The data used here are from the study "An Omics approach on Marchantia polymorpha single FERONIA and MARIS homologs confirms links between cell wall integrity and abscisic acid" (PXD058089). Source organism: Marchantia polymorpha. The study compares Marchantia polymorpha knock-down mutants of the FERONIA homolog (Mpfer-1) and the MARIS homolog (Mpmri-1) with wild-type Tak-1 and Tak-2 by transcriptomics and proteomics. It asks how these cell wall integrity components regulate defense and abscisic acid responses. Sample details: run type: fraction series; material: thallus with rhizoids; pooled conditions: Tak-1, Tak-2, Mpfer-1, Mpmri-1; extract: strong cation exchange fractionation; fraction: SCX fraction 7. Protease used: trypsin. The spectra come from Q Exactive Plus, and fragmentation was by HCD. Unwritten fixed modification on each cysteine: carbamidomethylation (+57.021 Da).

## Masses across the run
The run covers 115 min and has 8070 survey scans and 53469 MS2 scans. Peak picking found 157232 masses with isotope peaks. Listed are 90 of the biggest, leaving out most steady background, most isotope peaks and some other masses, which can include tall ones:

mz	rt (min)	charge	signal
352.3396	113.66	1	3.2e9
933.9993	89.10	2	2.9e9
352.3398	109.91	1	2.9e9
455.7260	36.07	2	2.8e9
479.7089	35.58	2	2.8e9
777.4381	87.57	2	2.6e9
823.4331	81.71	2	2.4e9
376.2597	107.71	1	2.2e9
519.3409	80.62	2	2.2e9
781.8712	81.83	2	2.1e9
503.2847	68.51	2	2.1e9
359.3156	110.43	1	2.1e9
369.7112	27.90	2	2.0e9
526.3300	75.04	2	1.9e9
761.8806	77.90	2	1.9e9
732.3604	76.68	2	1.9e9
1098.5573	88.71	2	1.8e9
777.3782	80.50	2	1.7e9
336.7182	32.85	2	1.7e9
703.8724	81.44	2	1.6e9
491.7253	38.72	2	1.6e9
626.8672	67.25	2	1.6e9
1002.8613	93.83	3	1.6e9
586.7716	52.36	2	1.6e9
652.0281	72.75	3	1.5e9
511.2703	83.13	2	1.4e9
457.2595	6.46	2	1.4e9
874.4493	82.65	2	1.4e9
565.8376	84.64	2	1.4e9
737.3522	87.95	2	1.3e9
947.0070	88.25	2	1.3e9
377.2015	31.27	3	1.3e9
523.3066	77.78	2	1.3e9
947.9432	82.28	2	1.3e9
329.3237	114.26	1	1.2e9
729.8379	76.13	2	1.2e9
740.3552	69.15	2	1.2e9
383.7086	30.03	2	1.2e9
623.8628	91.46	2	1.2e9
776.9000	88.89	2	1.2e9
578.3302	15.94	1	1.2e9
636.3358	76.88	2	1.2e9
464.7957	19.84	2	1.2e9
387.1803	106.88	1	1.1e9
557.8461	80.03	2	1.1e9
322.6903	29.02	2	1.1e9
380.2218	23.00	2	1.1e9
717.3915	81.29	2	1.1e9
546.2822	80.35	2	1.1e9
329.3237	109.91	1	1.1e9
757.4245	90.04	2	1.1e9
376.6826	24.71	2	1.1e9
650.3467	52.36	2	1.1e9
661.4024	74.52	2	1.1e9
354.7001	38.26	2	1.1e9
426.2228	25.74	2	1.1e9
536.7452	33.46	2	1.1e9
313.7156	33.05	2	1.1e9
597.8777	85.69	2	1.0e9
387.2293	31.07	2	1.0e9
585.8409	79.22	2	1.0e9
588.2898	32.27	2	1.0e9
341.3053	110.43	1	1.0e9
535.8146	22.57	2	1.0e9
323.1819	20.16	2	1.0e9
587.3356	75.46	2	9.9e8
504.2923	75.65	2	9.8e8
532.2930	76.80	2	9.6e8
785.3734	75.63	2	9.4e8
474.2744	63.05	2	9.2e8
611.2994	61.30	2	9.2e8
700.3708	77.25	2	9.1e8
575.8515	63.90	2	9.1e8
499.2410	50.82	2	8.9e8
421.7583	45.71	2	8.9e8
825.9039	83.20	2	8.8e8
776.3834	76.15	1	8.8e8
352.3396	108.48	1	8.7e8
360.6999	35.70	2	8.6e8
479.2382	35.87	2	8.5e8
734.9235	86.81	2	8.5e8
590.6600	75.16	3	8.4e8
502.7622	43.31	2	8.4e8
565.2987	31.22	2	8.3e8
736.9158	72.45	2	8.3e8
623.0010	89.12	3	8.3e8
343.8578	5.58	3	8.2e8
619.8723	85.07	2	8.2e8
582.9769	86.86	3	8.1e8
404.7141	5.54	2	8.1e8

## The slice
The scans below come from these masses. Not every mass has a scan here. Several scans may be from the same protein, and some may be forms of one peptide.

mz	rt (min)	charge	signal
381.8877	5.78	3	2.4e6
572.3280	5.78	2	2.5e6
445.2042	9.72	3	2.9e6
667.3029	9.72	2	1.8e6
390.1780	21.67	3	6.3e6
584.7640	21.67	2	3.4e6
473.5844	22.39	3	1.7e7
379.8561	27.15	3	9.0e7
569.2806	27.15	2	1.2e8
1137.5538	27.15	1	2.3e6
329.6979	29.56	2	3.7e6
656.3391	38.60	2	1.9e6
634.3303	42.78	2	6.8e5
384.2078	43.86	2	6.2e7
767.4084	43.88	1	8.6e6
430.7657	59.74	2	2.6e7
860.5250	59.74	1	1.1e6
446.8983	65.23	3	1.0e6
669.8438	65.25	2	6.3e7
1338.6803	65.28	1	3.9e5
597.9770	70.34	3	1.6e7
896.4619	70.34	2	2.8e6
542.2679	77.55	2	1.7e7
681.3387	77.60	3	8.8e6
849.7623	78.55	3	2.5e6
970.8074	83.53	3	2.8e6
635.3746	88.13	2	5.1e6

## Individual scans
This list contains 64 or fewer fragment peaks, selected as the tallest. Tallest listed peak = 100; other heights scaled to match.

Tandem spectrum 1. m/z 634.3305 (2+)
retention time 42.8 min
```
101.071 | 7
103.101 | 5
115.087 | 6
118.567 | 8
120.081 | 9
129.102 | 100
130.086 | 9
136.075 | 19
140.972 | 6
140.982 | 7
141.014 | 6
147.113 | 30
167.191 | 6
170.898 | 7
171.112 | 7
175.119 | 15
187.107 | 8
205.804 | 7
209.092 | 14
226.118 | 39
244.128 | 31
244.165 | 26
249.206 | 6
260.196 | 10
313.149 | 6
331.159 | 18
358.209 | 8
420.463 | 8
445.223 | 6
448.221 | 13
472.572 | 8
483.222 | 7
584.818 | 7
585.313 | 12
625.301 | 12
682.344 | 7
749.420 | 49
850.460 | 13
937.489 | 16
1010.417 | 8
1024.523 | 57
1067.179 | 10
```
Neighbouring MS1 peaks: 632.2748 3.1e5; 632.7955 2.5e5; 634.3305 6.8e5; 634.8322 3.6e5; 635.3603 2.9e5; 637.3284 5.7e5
Possible peptides: {"DKSSTPSGFTLK": "almost certain, 99%"}
Labelled peaks: 147.113: y1 | 260.196: y2 | 749.420: y7 | 850.460: y8 | 937.489: y9 | 1024.523: y10 | 244.128: b2 | 331.159: b3 | 129.102: y1-18 | 130.086: y1-17 | 226.118: b2-18 | 313.149: b3-18 | 120.081: Imm-F

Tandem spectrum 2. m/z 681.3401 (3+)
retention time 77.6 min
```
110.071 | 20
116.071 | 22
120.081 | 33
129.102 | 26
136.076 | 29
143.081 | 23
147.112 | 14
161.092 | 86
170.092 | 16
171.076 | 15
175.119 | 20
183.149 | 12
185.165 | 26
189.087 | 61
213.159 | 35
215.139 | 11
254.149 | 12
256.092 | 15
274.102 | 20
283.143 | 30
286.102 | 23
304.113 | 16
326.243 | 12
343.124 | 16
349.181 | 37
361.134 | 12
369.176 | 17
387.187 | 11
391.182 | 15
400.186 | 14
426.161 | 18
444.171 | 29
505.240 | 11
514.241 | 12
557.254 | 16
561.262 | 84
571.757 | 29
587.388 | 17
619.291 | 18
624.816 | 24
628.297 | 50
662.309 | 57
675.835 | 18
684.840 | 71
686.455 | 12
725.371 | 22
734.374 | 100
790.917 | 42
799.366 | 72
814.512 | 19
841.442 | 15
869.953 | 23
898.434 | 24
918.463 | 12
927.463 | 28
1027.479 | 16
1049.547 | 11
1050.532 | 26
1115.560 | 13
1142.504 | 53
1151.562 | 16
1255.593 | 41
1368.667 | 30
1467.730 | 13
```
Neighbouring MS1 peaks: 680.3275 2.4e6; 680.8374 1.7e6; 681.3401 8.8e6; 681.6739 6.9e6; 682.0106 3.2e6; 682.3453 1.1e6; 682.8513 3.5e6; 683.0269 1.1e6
Possible peptides: {"TSDGTIVLLDEVHTPDSSR": "almost certain, 99%"}
Labelled peaks: 175.119: y1 | 349.181: y3 | 561.262: y5 | 662.309: y6 | 799.366: y7 | 400.186: y7^2 | 898.434: y8 | 1027.479: y9 | 514.241: y9^2 | 1142.504: y10 | 571.757: y10^2 | 1255.593: y11 | 628.297: y11^2 | 1368.667: y12 | 684.840: y12^2 | 1467.730: y13 | 734.374: y13^2 | 790.917: y14^2 | 841.442: y15^2 | 869.953: y16^2 | 927.463: y17^2 | 189.087: b2 | 304.113: b3 | 361.134: b4 | 391.182: y7-18^2 | 505.240: y9-18^2 | 619.291: y11-18^2 | 675.835: y12-18^2 | 725.371: y13-18^2 | 918.463: y17-18^2 | 171.076: b2-18 | 286.102: b3-18 | 343.124: b4-18 | 444.171: b5-18 | 557.254: b6-18 | 161.092: a2 | 185.165: int IV-28 | 213.159: int IV | 215.139: int TI | 256.092: int DGT-18 | 274.102: int DGT | 326.243: int IVL | 387.187: int DGTI | 110.071: Imm-H

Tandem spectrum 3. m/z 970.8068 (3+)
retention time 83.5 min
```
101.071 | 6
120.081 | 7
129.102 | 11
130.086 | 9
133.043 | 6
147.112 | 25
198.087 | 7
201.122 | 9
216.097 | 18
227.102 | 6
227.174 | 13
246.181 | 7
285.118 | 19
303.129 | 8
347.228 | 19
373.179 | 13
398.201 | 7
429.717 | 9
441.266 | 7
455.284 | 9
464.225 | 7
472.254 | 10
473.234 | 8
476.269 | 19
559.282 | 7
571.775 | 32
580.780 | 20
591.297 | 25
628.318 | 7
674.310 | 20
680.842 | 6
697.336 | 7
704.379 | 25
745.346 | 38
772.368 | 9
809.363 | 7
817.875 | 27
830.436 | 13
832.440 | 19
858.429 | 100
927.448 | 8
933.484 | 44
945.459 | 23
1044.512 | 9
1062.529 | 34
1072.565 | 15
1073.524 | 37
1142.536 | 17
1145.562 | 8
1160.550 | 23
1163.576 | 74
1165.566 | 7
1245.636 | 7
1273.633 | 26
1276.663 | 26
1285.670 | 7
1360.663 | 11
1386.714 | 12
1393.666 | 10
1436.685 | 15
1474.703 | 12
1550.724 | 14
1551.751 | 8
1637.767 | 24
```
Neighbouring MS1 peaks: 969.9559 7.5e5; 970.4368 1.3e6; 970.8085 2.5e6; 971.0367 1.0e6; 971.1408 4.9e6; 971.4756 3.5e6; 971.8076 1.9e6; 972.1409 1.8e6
Possible peptides: {"RSEVSDAISQSLSNCLTETQLDETVK": "almost certain, 99%"}
Labelled peaks: 147.112: y1 | 246.181: y2 | 347.228: y3 | 476.269: y4 | 591.297: y5 | 704.379: y6 | 832.440: y7 | 933.484: y8 | 1062.529: y9 | 1163.576: y10 | 1276.663: y11 | 1436.685: y12 | 1550.724: y13 | 1637.767: y14 | 373.179: b3 | 472.254: b4 | 559.282: b5 | 674.310: b6 | 745.346: b7 | 858.429: b8 | 429.717: b8^2 | 945.459: b9 | 473.234: b9^2 | 1073.524: b10 | 1160.550: b11 | 580.780: b11^2 | 1273.633: b12 | 1360.663: b13 | 680.842: b13^2 | 1474.703: b14 | 817.875: b15^2 | 129.102: y1-18 | 130.086: y1-17 | 1044.512: y9-18 | 1145.562: y10-18 | 927.448: b9-18 | 464.225: b9-18^2 | 1142.536: b11-18 | 571.775: b11-18^2 | 628.318: b12-18^2 | 809.363: b15-17^2 | 830.436: a8 | 1245.636: a12 | 198.087: int SQ-18 | 201.122: int IS | 216.097: int SQ | 285.118: int SQS-18 | 303.129: int SQS | 101.071: Imm-Q | 133.043: Imm-C(cam)

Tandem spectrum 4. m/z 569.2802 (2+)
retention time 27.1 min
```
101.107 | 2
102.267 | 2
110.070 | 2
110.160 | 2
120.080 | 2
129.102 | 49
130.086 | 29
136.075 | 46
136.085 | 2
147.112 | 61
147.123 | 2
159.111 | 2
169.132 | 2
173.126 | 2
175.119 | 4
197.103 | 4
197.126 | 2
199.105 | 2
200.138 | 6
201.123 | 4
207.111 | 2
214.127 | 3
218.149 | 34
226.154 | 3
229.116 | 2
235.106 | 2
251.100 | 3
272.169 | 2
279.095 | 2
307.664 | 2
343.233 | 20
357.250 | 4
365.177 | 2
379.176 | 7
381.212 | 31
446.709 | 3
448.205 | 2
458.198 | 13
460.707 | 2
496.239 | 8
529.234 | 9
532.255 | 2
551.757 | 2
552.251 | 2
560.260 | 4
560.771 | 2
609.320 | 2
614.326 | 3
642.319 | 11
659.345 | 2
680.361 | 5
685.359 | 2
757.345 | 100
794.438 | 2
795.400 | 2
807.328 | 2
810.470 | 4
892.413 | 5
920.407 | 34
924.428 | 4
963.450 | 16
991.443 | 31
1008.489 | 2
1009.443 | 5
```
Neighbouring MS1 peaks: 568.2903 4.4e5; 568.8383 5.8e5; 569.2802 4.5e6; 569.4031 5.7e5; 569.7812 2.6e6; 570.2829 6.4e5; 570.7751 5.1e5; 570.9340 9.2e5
Possible peptides: {"GREDAIDYAK": "almost certain, 99%"}
Labelled peaks: 147.112: y1 | 218.149: y2 | 381.212: y3 | 496.239: y4 | 609.320: y5 | 680.361: y6 | 924.428: y8 | 214.127: b2 | 458.198: b4 | 529.234: b5 | 642.319: b6 | 757.345: b7 | 379.176: b7^2 | 920.407: b8 | 460.707: b8^2 | 991.443: b9 | 129.102: y1-18 | 130.086: y1-17 | 200.138: y2-18 | 201.123: y2-17 | 532.255: y9-17^2 | 197.103: b2-17 | 614.326: a6 | 892.413: a8 | 963.450: a9 | 207.111: int YA-28 | 229.116: int ID | 235.106: int YA | 251.100: int DY-28 | 279.095: int DY | 101.107: Imm-K | 136.075: Imm-Y

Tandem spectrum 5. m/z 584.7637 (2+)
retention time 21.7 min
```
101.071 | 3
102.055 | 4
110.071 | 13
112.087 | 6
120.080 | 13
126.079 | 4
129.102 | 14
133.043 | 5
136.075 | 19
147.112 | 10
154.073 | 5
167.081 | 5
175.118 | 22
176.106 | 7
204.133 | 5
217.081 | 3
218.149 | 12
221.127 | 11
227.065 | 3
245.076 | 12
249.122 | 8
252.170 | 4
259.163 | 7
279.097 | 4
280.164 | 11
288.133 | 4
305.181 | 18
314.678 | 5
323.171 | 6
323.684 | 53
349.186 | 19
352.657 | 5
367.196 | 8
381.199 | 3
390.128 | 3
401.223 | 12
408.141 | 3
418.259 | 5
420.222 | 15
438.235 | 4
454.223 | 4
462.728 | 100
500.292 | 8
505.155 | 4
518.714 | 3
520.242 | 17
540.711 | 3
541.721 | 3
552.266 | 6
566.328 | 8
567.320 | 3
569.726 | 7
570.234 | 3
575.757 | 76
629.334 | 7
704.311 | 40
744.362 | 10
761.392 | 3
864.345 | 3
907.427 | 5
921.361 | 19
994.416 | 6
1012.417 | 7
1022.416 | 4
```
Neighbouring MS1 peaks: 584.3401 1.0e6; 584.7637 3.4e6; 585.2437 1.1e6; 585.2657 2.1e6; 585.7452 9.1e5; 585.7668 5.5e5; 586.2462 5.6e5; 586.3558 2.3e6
Possible peptides: {"EDYDEVSRR": "almost certain, 99%"}
Labelled peaks: 175.118: y1 | 259.163: y4^2 | 323.684: y5^2 | 761.392: y6 | 381.199: y6^2 | 462.728: y7^2 | 520.242: y8^2 | 245.076: b2 | 408.141: b3 | 994.416: b8 | 401.223: y3-17 | 500.292: y4-17 | 629.334: y5-17 | 314.678: y5-18^2 | 744.362: y6-17 | 907.427: y7-17 | 227.065: b2-18 | 390.128: b3-18 | 505.155: b4-18 | 102.055: a1 | 217.081: a2 | 575.757: p-18^2 | 279.097: int DY | 112.087: Imm-R-17 | 136.075: Imm-Y

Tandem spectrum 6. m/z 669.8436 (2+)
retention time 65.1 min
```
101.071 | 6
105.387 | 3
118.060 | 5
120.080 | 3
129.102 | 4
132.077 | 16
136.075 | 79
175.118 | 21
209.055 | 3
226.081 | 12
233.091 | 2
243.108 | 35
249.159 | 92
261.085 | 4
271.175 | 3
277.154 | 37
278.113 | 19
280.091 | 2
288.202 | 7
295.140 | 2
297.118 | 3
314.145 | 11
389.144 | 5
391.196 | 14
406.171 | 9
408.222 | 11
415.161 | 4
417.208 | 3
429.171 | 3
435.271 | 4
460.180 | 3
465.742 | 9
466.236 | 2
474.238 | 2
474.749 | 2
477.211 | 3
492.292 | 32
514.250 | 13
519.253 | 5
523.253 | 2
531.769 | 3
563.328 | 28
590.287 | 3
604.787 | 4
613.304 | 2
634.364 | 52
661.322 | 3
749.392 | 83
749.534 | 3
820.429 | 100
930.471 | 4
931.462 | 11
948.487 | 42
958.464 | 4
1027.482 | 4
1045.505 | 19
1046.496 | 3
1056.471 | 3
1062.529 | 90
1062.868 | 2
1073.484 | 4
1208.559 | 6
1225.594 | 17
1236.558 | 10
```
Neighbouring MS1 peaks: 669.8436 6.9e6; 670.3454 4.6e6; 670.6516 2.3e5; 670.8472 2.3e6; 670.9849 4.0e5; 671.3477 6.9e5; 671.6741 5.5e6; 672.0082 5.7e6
Possible peptides: {"IYNQADAAGFIR": "almost certain, 99%"}
Labelled peaks: 175.118: y1 | 288.202: y2 | 435.271: y3 | 492.292: y4 | 563.328: y5 | 634.364: y6 | 749.392: y7 | 820.429: y8 | 948.487: y9 | 474.749: y9^2 | 1062.529: y10 | 531.769: y10^2 | 1225.594: y11 | 613.304: y11^2 | 277.154: b2 | 391.196: b3 | 519.253: b4 | 590.287: b5 | 271.175: y2-17 | 930.471: y9-18 | 931.462: y9-17 | 465.742: y9-18^2 | 466.236: y9-17^2 | 1045.505: y10-17 | 523.253: y10-17^2 | 1208.559: y11-17 | 604.787: y11-17^2 | 249.159: a2 | 661.322: p-17^2 | 243.108: int NQ | 278.113: int YN | 314.145: int NQA | 406.171: int YNQ | 429.171: int NQAD | 477.211: int YNQA | 101.071: Imm-Q | 120.080: Imm-F | 136.075: Imm-Y

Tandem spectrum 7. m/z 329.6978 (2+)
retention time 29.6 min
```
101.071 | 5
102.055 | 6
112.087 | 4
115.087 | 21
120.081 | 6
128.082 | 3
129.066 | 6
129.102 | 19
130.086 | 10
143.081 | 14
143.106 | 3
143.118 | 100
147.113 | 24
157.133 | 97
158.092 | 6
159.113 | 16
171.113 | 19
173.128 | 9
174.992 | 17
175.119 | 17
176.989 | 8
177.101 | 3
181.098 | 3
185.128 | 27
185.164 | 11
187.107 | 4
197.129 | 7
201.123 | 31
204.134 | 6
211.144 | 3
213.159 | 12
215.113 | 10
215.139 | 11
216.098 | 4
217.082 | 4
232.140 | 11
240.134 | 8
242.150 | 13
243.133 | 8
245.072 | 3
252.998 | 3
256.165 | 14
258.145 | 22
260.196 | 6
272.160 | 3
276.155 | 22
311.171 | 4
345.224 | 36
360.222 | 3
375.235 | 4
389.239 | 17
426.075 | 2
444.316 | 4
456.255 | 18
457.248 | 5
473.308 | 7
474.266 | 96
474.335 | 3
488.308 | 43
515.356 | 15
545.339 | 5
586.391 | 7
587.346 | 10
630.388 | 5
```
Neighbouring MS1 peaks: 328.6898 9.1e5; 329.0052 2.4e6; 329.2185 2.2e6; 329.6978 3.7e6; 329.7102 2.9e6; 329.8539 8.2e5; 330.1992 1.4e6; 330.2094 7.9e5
Possible peptides: {"ALGVNGK": "about even, 50%"}
Labelled peaks: 147.113: y1 | 204.134: y2 | 474.266: y5 | 587.346: y6 | 185.128: b2 | 242.150: b3 | 129.102: y1-18 | 130.086: y1-17 | 187.107: y2-17 | 157.133: a2

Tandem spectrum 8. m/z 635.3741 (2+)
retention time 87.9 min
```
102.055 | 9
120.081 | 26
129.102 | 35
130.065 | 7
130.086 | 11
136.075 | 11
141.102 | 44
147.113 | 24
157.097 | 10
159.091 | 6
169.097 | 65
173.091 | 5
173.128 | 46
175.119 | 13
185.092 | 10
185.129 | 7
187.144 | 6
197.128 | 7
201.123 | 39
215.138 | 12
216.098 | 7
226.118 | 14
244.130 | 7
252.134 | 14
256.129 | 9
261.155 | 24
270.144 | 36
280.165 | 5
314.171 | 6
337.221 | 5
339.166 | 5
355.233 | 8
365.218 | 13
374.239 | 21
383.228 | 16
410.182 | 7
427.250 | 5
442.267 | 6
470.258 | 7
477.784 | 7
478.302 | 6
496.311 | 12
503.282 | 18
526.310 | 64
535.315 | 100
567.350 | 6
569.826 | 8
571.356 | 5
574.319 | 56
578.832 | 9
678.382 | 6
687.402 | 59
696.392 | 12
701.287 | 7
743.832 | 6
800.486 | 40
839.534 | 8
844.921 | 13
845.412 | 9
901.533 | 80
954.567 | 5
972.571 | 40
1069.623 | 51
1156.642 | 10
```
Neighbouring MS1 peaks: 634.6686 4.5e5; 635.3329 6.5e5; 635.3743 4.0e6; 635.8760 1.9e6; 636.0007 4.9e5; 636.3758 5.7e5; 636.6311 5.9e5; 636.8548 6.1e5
Possible peptides: {"ISPATLLAELNK": "almost certain, 99%"}
Labelled peaks: 147.113: y1 | 261.155: y2 | 374.239: y3 | 503.282: y4 | 574.319: y5 | 687.402: y6 | 800.486: y7 | 901.533: y8 | 972.571: y9 | 1069.623: y10 | 535.315: y10^2 | 578.832: y11^2 | 201.123: b2 | 470.258: b5 | 129.102: y1-18 | 130.086: y1-17 | 244.130: y2-17 | 442.267: y8-18^2 | 954.567: y9-18 | 477.784: y9-18^2 | 526.310: y10-18^2 | 569.826: y11-18^2 | 280.165: b3-18 | 173.128: a2 | 141.102: int PA-28 | 157.097: int SP-28 | 169.097: int PA | 173.091: int AT | 185.092: int SP | 185.129: int LA | 187.144: int TL-28 | 197.128: int TL-18 | 215.138: int TL | 252.134: int PAT-18 | 256.129: int SPA | 270.144: int PAT | 314.171: int LAE | 383.228: int PATL | 496.311: int PATLL | 567.350: int PATLLA | 102.055: Imm-E

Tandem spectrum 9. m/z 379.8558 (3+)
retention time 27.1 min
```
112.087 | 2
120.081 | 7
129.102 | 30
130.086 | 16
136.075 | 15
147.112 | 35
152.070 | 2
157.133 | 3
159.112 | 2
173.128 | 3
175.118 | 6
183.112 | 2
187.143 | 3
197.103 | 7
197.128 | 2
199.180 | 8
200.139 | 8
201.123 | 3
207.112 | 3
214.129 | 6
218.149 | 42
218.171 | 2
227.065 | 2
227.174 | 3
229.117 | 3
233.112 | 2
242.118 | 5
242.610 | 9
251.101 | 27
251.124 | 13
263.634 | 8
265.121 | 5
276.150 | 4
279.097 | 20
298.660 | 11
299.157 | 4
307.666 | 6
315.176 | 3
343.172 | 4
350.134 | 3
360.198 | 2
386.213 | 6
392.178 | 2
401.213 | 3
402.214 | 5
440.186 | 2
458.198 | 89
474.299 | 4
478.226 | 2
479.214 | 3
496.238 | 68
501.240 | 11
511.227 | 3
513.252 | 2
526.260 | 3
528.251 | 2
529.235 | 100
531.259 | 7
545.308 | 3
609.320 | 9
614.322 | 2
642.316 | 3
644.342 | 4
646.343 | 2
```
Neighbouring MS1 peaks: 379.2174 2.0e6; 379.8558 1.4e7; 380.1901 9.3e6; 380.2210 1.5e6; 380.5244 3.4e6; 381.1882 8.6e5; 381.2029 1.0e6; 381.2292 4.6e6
Same neutral mass as scan 4, in a different charge state and at about the same time. Recurring here: scan 4's b2, b4, b5, b6, y1, y2, y4 and y5.
Possible peptides: {"GREDAIDYAK": "almost certain, 99%"}
Labelled peaks: 147.112: y1 | 218.149: y2 | 496.238: y4 | 609.320: y5 | 214.129: b2 | 343.172: b3 | 458.198: b4 | 529.235: b5 | 265.121: b5^2 | 642.316: b6 | 129.102: y1-18 | 130.086: y1-17 | 200.139: y2-18 | 201.123: y2-17 | 478.226: y4-18 | 479.214: y4-17 | 197.103: b2-17 | 440.186: b4-18 | 511.227: b5-18 | 315.176: a3 | 501.240: a5 | 614.322: a6 | 229.117: int ID | 251.101: int DY-28 | 279.097: int DY | 350.134: int DYA | 392.178: int IDY | 112.087: Imm-R-17 | 136.075: Imm-Y

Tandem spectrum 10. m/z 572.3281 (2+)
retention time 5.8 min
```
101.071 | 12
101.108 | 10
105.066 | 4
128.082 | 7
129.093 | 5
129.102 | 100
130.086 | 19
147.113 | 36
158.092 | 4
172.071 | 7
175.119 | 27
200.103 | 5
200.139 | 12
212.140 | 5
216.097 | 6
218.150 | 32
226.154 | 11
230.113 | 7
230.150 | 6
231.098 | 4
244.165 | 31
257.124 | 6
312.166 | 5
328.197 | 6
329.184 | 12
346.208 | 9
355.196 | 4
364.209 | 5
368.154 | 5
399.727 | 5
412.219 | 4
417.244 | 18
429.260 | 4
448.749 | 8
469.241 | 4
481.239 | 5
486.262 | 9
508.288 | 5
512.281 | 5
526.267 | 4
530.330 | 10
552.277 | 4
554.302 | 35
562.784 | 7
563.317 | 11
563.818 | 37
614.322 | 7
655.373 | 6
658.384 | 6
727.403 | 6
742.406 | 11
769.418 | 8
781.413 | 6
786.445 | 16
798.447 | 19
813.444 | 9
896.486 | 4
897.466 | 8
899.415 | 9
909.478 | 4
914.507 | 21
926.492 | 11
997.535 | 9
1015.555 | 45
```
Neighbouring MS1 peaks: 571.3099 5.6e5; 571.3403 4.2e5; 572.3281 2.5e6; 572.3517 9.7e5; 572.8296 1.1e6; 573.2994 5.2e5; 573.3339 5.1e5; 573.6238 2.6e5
Possible peptides: {"KTQQQLAQAK": "almost certain, 99%"}
Labelled peaks: 147.113: y1 | 218.150: y2 | 346.208: y3 | 417.244: y4 | 530.330: y5 | 658.384: y6 | 786.445: y7 | 914.507: y8 | 1015.555: y9 | 508.288: y9^2 | 230.150: b2 | 486.262: b4 | 614.322: b5 | 727.403: b6 | 364.209: b6^2 | 798.447: b7 | 399.727: b7^2 | 926.492: b8 | 997.535: b9 | 129.102: y1-18 | 130.086: y1-17 | 200.139: y2-18 | 328.197: y3-18 | 329.184: y3-17 | 769.418: y7-17 | 897.466: y8-17 | 212.140: b2-18 | 469.241: b4-17 | 781.413: b7-17 | 909.478: b8-17 | 101.108: a1 | 563.317: p-18^2 | 563.818: p-17^2 | 200.103: int AQ | 230.113: int TQ | 257.124: int QQ | 101.071: Imm-Q

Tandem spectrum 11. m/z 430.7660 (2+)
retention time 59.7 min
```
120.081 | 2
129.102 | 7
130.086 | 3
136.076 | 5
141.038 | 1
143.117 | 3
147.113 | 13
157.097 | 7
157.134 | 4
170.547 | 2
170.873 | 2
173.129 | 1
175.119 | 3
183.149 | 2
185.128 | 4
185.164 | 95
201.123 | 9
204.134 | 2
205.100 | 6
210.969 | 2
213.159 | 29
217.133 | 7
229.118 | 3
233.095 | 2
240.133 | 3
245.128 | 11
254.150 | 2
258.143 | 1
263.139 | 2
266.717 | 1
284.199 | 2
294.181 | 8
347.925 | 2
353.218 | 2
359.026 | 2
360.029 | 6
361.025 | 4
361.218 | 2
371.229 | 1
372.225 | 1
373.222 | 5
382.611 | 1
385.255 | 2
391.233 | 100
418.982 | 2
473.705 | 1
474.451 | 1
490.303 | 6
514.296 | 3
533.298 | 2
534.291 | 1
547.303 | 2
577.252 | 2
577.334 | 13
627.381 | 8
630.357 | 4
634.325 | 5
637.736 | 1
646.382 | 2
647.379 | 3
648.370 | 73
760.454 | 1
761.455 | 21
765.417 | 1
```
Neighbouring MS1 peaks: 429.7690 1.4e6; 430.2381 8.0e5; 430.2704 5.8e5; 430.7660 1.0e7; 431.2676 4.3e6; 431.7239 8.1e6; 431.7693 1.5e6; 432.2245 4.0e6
Possible peptides: {"VLASVPFK": "almost certain, 99%"}
Labelled peaks: 147.113: y1 | 294.181: y2 | 391.233: y3 | 490.303: y4 | 577.334: y5 | 648.370: y6 | 761.455: y7 | 213.159: b2 | 284.199: b3 | 371.229: b4 | 129.102: y1-18 | 130.086: y1-17 | 373.222: y3-18 | 630.357: y6-18 | 372.225: y7-18^2 | 353.218: b4-18 | 185.164: a2 | 157.134: int LA-28 | 185.128: int LA | 217.133: int PF-28 | 240.133: int ASV-18 | 245.128: int PF | 258.143: int ASV | 120.081: Imm-F

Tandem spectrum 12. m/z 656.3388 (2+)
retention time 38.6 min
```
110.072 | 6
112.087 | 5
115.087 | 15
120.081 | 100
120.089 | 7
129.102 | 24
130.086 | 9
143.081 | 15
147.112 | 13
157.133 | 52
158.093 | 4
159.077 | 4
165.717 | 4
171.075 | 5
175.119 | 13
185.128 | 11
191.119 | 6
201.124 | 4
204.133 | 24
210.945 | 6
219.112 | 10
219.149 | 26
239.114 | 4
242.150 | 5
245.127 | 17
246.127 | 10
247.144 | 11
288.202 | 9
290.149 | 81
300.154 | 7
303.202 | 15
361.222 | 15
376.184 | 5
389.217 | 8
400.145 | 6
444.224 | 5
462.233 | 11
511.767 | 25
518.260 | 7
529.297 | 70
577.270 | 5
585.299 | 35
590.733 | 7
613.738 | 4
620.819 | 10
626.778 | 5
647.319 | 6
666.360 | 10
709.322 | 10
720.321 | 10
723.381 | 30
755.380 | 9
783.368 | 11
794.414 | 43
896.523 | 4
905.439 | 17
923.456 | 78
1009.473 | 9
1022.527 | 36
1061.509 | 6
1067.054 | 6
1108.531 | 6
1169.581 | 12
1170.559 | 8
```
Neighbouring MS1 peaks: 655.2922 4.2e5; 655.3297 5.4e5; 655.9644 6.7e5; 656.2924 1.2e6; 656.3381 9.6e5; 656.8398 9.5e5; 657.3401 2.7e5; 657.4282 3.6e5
Possible peptides: {"AAFVEAGHPEVGK": "almost certain, 99%"}
Labelled peaks: 147.112: y1 | 204.133: y2 | 303.202: y3 | 529.297: y5 | 666.360: y6 | 723.381: y7 | 794.414: y8 | 923.456: y9 | 462.233: y9^2 | 1022.527: y10 | 511.767: y10^2 | 1169.581: y11 | 585.299: y11^2 | 620.819: y12^2 | 143.081: b2 | 290.149: b3 | 389.217: b4 | 518.260: b5 | 783.368: b8 | 1009.473: b10 | 1108.531: b11 | 129.102: y1-18 | 130.086: y1-17 | 905.439: y9-18 | 115.087: a2 | 361.222: a4 | 755.380: a8 | 191.119: int AF-28 | 219.112: int AF | 219.149: int FV-28 | 247.144: int FV | 300.154: int VEA | 376.184: int FVE | 110.072: Imm-H | 120.081: Imm-F

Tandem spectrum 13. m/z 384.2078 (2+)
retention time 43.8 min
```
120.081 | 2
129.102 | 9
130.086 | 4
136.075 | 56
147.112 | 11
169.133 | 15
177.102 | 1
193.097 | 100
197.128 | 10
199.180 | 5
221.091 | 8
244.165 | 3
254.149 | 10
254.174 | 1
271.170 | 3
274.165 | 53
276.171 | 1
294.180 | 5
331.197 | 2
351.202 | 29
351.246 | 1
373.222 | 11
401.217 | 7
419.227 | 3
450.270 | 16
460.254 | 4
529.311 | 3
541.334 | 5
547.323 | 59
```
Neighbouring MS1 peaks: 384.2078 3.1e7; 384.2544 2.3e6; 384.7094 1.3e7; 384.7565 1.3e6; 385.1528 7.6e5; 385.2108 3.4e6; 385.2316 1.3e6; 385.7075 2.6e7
Possible peptides: {"GYPVGFK": "almost certain, 99%"}
Labelled peaks: 147.112: y1 | 294.180: y2 | 351.202: y3 | 450.270: y4 | 547.323: y5 | 274.165: y5^2 | 221.091: b2 | 129.102: y1-18 | 130.086: y1-17 | 276.171: y2-18 | 193.097: a2 | 169.133: int PV-28 | 197.128: int PV | 254.149: int PVG | 401.217: int PVGF | 120.081: Imm-F | 136.075: Imm-Y

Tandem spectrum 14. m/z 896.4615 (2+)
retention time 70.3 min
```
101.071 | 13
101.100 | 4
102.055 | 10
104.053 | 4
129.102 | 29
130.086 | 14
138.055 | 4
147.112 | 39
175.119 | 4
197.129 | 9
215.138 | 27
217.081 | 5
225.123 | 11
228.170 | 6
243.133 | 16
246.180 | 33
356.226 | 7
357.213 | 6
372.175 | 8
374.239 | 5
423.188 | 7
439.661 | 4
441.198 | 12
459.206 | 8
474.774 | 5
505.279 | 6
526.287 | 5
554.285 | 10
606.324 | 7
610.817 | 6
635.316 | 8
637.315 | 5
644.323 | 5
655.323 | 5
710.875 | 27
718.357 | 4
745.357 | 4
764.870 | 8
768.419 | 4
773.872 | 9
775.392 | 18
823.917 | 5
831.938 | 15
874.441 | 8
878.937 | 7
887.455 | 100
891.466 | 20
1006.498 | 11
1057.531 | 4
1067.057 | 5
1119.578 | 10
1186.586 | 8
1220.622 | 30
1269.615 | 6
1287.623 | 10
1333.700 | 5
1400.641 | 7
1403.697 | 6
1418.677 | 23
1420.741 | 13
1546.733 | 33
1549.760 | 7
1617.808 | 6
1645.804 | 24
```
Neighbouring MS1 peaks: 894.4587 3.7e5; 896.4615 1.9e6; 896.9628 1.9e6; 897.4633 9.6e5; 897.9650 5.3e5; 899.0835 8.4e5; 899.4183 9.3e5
Possible peptides: {"ELESLTLDRETMQVK": "almost certain, 99%"}
Labelled peaks: 147.112: y1 | 246.180: y2 | 374.239: y3 | 505.279: y4 | 606.324: y5 | 891.466: y7 | 1006.498: y8 | 1119.578: y9 | 1220.622: y10 | 610.817: y10^2 | 1333.700: y11 | 1420.741: y12 | 710.875: y12^2 | 775.392: y13^2 | 831.938: y14^2 | 243.133: b2 | 372.175: b3 | 459.206: b4 | 1186.586: b10 | 644.323: b11^2 | 1418.677: b12 | 1546.733: b13 | 773.872: b13^2 | 1645.804: b14 | 129.102: y1-18 | 130.086: y1-17 | 228.170: y2-18 | 356.226: y3-18 | 357.213: y3-17 | 874.441: y7-17 | 225.123: b2-18 | 441.198: b4-18 | 554.285: b5-18 | 655.323: b6-18 | 768.419: b7-18 | 1269.615: b11-18 | 635.316: b11-18^2 | 764.870: b13-18^2 | 102.055: a1 | 215.138: a2 | 1617.808: a14 | 887.455: p-18^2 | 217.081: int ES | 101.071: Imm-Q | 104.053: Imm-M

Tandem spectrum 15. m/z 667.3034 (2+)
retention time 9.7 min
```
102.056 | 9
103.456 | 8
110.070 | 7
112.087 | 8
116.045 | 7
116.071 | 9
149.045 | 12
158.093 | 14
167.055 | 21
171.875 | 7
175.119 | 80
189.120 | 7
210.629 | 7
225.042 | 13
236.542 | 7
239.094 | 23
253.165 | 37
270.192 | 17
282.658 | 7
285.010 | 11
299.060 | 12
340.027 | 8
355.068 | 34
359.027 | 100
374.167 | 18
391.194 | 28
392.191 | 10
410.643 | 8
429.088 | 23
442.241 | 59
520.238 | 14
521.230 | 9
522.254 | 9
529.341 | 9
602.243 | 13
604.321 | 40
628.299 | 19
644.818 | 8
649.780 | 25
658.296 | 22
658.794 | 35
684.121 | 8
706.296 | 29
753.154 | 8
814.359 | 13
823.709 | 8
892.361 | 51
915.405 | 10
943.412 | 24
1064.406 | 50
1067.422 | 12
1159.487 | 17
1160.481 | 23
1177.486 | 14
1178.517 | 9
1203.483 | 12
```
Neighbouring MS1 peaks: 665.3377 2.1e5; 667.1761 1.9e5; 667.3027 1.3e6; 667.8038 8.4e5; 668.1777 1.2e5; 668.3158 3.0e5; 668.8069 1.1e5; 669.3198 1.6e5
Possible peptides: {"IRGDGEGEESER": "almost certain, 99%"}
Labelled peaks: 175.119: y1 | 391.194: y3 | 520.238: y4 | 706.296: y6 | 892.361: y8 | 1064.406: y10 | 270.192: b2 | 442.241: b4 | 628.299: b6 | 814.359: b8 | 943.412: b9 | 1159.487: b11 | 158.093: y1-17 | 374.167: y3-17 | 1203.483: y11-17 | 602.243: y11-17^2 | 253.165: b2-17 | 658.296: p-18^2 | 658.794: p-17^2 | 102.056: Imm-E | 112.087: Imm-R-17 | 1160.481: b11+i

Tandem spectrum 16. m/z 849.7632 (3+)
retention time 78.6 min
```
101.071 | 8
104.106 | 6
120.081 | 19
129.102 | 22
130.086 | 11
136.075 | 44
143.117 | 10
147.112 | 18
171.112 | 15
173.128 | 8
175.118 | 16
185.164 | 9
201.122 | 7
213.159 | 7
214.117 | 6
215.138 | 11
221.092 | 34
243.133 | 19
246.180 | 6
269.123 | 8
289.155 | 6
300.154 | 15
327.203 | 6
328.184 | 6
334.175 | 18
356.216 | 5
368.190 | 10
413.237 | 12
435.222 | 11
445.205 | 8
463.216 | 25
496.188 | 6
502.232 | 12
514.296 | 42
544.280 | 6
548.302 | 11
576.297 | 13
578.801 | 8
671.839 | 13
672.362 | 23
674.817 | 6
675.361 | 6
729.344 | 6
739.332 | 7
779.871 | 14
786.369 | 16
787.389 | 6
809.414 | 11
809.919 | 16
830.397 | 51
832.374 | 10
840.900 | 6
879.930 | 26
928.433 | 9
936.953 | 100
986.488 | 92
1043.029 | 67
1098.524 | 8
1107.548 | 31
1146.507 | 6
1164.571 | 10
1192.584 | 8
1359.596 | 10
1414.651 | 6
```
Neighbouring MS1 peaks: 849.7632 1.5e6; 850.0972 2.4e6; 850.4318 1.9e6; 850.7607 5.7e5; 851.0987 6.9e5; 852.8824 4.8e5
Possible peptides: {"YGLELVNVTTDADRNVDSAPGNVK": "almost certain, 99%"}
Labelled peaks: 147.112: y1 | 246.180: y2 | 514.296: y5 | 672.362: y7 | 787.389: y8 | 578.801: y11^2 | 671.839: y13^2 | 729.344: y14^2 | 779.871: y15^2 | 830.397: y16^2 | 879.930: y17^2 | 936.953: y18^2 | 986.488: y19^2 | 1043.029: y20^2 | 1107.548: y21^2 | 1192.584: y23^2 | 221.092: b2 | 334.175: b3 | 463.216: b4 | 576.297: b5 | 675.361: b6 | 129.102: y1-18 | 130.086: y1-17 | 435.222: y9-17^2 | 928.433: y18-17^2 | 445.205: b4-18 | 548.302: a5 | 143.117: int GL-28 | 171.112: int GL | 173.128: int VT-28 | 185.164: int LV-28 | 201.122: int VT | 213.159: int LV | 214.117: int VN | 215.138: int LE-28 | 243.133: int LE | 269.123: int PGN | 300.154: int GLE | 327.203: int LVN | 356.216: int LEL | 368.190: int PGNV | 413.237: int GLEL | 136.075: Imm-Y

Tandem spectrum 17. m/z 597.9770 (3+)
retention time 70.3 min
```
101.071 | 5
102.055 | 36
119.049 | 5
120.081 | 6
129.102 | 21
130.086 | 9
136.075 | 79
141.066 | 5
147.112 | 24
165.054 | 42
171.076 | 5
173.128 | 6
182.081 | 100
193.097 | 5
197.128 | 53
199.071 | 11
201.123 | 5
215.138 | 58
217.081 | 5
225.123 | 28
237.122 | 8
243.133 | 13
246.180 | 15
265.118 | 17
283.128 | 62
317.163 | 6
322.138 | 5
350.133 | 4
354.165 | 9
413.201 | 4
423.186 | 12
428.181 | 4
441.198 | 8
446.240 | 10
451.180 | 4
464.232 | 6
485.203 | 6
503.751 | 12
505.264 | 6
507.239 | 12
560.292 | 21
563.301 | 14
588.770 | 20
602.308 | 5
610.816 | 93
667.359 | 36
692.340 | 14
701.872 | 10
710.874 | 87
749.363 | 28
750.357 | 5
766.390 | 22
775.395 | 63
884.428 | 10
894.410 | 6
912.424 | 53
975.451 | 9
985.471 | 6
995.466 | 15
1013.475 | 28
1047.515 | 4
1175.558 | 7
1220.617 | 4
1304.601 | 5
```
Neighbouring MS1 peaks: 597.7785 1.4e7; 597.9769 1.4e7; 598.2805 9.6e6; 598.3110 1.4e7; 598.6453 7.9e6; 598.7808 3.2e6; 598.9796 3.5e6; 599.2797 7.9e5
Same neutral mass as scan 14, at another charge and at about the same time. Recurring here: scan 14's b2, y1, y2, y10, y10^2, y12^2 and y13^2.
Possible peptides: {"ELESLTLDRETMQVK": "almost certain, 99%"}
Labelled peaks: 147.112: y1 | 246.180: y2 | 446.240: y7^2 | 503.751: y8^2 | 560.292: y9^2 | 1220.617: y10 | 610.816: y10^2 | 667.359: y11^2 | 710.874: y12^2 | 775.395: y13^2 | 243.133: b2 | 129.102: y1-18 | 130.086: y1-17 | 602.308: y10-17^2 | 701.872: y12-18^2 | 766.390: y13-18^2 | 225.123: b2-18 | 354.165: b3-18 | 441.198: b4-18 | 102.055: a1 | 215.138: a2 | 173.128: int SL-28 | 199.071: int ES-18 | 201.123: int SL | 217.081: int ES | 101.071: Imm-Q
Probable co-eluting peptide: KGMFVEGYTY/2 at m/z 597.78, with 182.081: y1 | 283.128: y2 | 317.163: b3 | 464.232: b4 | 563.301: b5 | 692.340: b6 | 749.363: b7 | 912.424: b8 | 1013.475: b9

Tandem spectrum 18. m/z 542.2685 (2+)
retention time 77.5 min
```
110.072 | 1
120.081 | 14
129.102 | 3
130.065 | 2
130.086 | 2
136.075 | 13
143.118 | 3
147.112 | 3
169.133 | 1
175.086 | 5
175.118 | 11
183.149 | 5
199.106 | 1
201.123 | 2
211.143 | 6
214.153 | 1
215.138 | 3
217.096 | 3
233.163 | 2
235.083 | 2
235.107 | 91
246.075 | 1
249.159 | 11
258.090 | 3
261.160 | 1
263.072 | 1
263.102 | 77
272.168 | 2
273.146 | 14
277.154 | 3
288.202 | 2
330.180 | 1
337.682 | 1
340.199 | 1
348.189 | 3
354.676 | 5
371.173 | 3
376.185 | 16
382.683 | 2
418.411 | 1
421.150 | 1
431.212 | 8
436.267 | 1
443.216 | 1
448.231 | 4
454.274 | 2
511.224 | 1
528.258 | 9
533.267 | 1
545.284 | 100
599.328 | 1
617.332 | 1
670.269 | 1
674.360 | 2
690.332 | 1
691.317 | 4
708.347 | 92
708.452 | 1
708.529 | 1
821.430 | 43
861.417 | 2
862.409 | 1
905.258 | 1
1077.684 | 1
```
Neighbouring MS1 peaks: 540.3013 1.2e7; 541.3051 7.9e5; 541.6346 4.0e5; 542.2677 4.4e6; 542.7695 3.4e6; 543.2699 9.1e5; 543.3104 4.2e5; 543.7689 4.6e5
Possible peptides: {"DFIYPCLR": "almost certain, 99%"}
Labelled peaks: 175.118: y1 | 288.202: y2 | 448.231: y3 | 545.284: y4 | 273.146: y4^2 | 708.347: y5 | 354.676: y5^2 | 821.430: y6 | 263.102: b2 | 376.185: b3 | 528.258: y4-17 | 691.317: y5-17 | 235.107: a2 | 348.189: a3 | 233.163: int FI-28 | 249.159: int IY-28 | 258.090: int PC | 261.160: int FI | 277.154: int IY | 371.173: int PCL | 421.150: int YPC | 120.081: Imm-F | 136.075: Imm-Y

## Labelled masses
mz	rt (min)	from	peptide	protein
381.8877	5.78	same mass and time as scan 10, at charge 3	KTQQQLAQAK	CCHC-type domain-containing protein (A0A176VWA8)
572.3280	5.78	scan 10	KTQQQLAQAK	CCHC-type domain-containing protein (A0A176VWA8)
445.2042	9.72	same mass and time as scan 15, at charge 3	IRGDGEGEESER	CCHC-type domain-containing protein (A0A176VWA8)
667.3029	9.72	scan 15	IRGDGEGEESER	CCHC-type domain-containing protein (A0A176VWA8)
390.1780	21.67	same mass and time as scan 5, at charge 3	EDYDEVSRR	Phosphoribosylaminoimidazole-succinocarboxamide synthase, chloroplastic (A0AAF6B6A5)
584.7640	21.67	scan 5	EDYDEVSRR	Phosphoribosylaminoimidazole-succinocarboxamide synthase, chloroplastic (A0AAF6B6A5)
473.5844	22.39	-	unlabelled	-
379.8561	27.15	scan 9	GREDAIDYAK	argininosuccinate synthase (A0A176VXQ1)
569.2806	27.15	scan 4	GREDAIDYAK	argininosuccinate synthase (A0A176VXQ1)
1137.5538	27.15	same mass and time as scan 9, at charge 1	GREDAIDYAK	argininosuccinate synthase (A0A176VXQ1)
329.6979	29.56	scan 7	ALGVNGK (uncertain)	CCHC-type domain-containing protein (A0A176VWA8), if the peptide is right
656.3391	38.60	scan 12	AAFVEAGHPEVGK	CCHC-type domain-containing protein (A0A176VWA8)
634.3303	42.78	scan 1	DKSSTPSGFTLK	CCHC-type domain-containing protein (A0A176VWA8)
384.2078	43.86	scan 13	GYPVGFK	argininosuccinate synthase (A0A176VXQ1)
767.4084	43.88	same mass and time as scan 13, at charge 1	GYPVGFK	argininosuccinate synthase (A0A176VXQ1)
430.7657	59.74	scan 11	VLASVPFK	Phosphoribosylaminoimidazole-succinocarboxamide synthase, chloroplastic (A0AAF6B6A5)
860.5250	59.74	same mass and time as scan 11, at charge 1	VLASVPFK	Phosphoribosylaminoimidazole-succinocarboxamide synthase, chloroplastic (A0AAF6B6A5)
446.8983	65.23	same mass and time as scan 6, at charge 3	IYNQADAAGFIR	argininosuccinate synthase (A0A176VXQ1)
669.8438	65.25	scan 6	IYNQADAAGFIR	argininosuccinate synthase (A0A176VXQ1)
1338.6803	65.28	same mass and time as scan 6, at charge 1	IYNQADAAGFIR	argininosuccinate synthase (A0A176VXQ1)
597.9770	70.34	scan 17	ELESLTLDRETMQVK	argininosuccinate synthase (A0A176VXQ1)
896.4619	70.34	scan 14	ELESLTLDRETMQVK	argininosuccinate synthase (A0A176VXQ1)
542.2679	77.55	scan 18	DFIYPCLR	argininosuccinate synthase (A0A176VXQ1)
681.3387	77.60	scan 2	TSDGTIVLLDEVHTPDSSR	Phosphoribosylaminoimidazole-succinocarboxamide synthase, chloroplastic (A0AAF6B6A5)
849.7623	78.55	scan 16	YGLELVNVTTDADRNVDSAPGNVK	CCHC-type domain-containing protein (A0A176VWA8)
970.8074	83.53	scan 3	RSEVSDAISQSLSNCLTETQLDETVK	Phosphoribosylaminoimidazole-succinocarboxamide synthase, chloroplastic (A0AAF6B6A5)
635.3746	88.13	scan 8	ISPATLLAELNK	argininosuccinate synthase (A0A176VXQ1)

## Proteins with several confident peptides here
- Scans 1, 10, 12, 15 and 16: 5 peptides of CCHC-type domain-containing protein (AXG93_4452s1030, A0A176VWA8). These scans cover residues 74-85, 539-548, 724-748 and 841-864 of its 1258 residues. Scan 7 may belong here too.
- Scans 2, 3, 5 and 11: 4 peptides of Phosphoribosylaminoimidazole-succinocarboxamide synthase, chloroplastic (Mp_4g04390, A0AAF6B6A5). These scans cover residues 94-119, 153-160, 276-284 and 313-331 of its 425 residues.
- Scans 4, 6, 8, 9, 13, 14, 17 and 18: 6 peptides of argininosuccinate synthase (AXG93_2982s1080, A0A176VXQ1). These scans cover residues 174-181, 279-288, 353-359, 374-385, 425-439 and 512-523 of its 541 residues.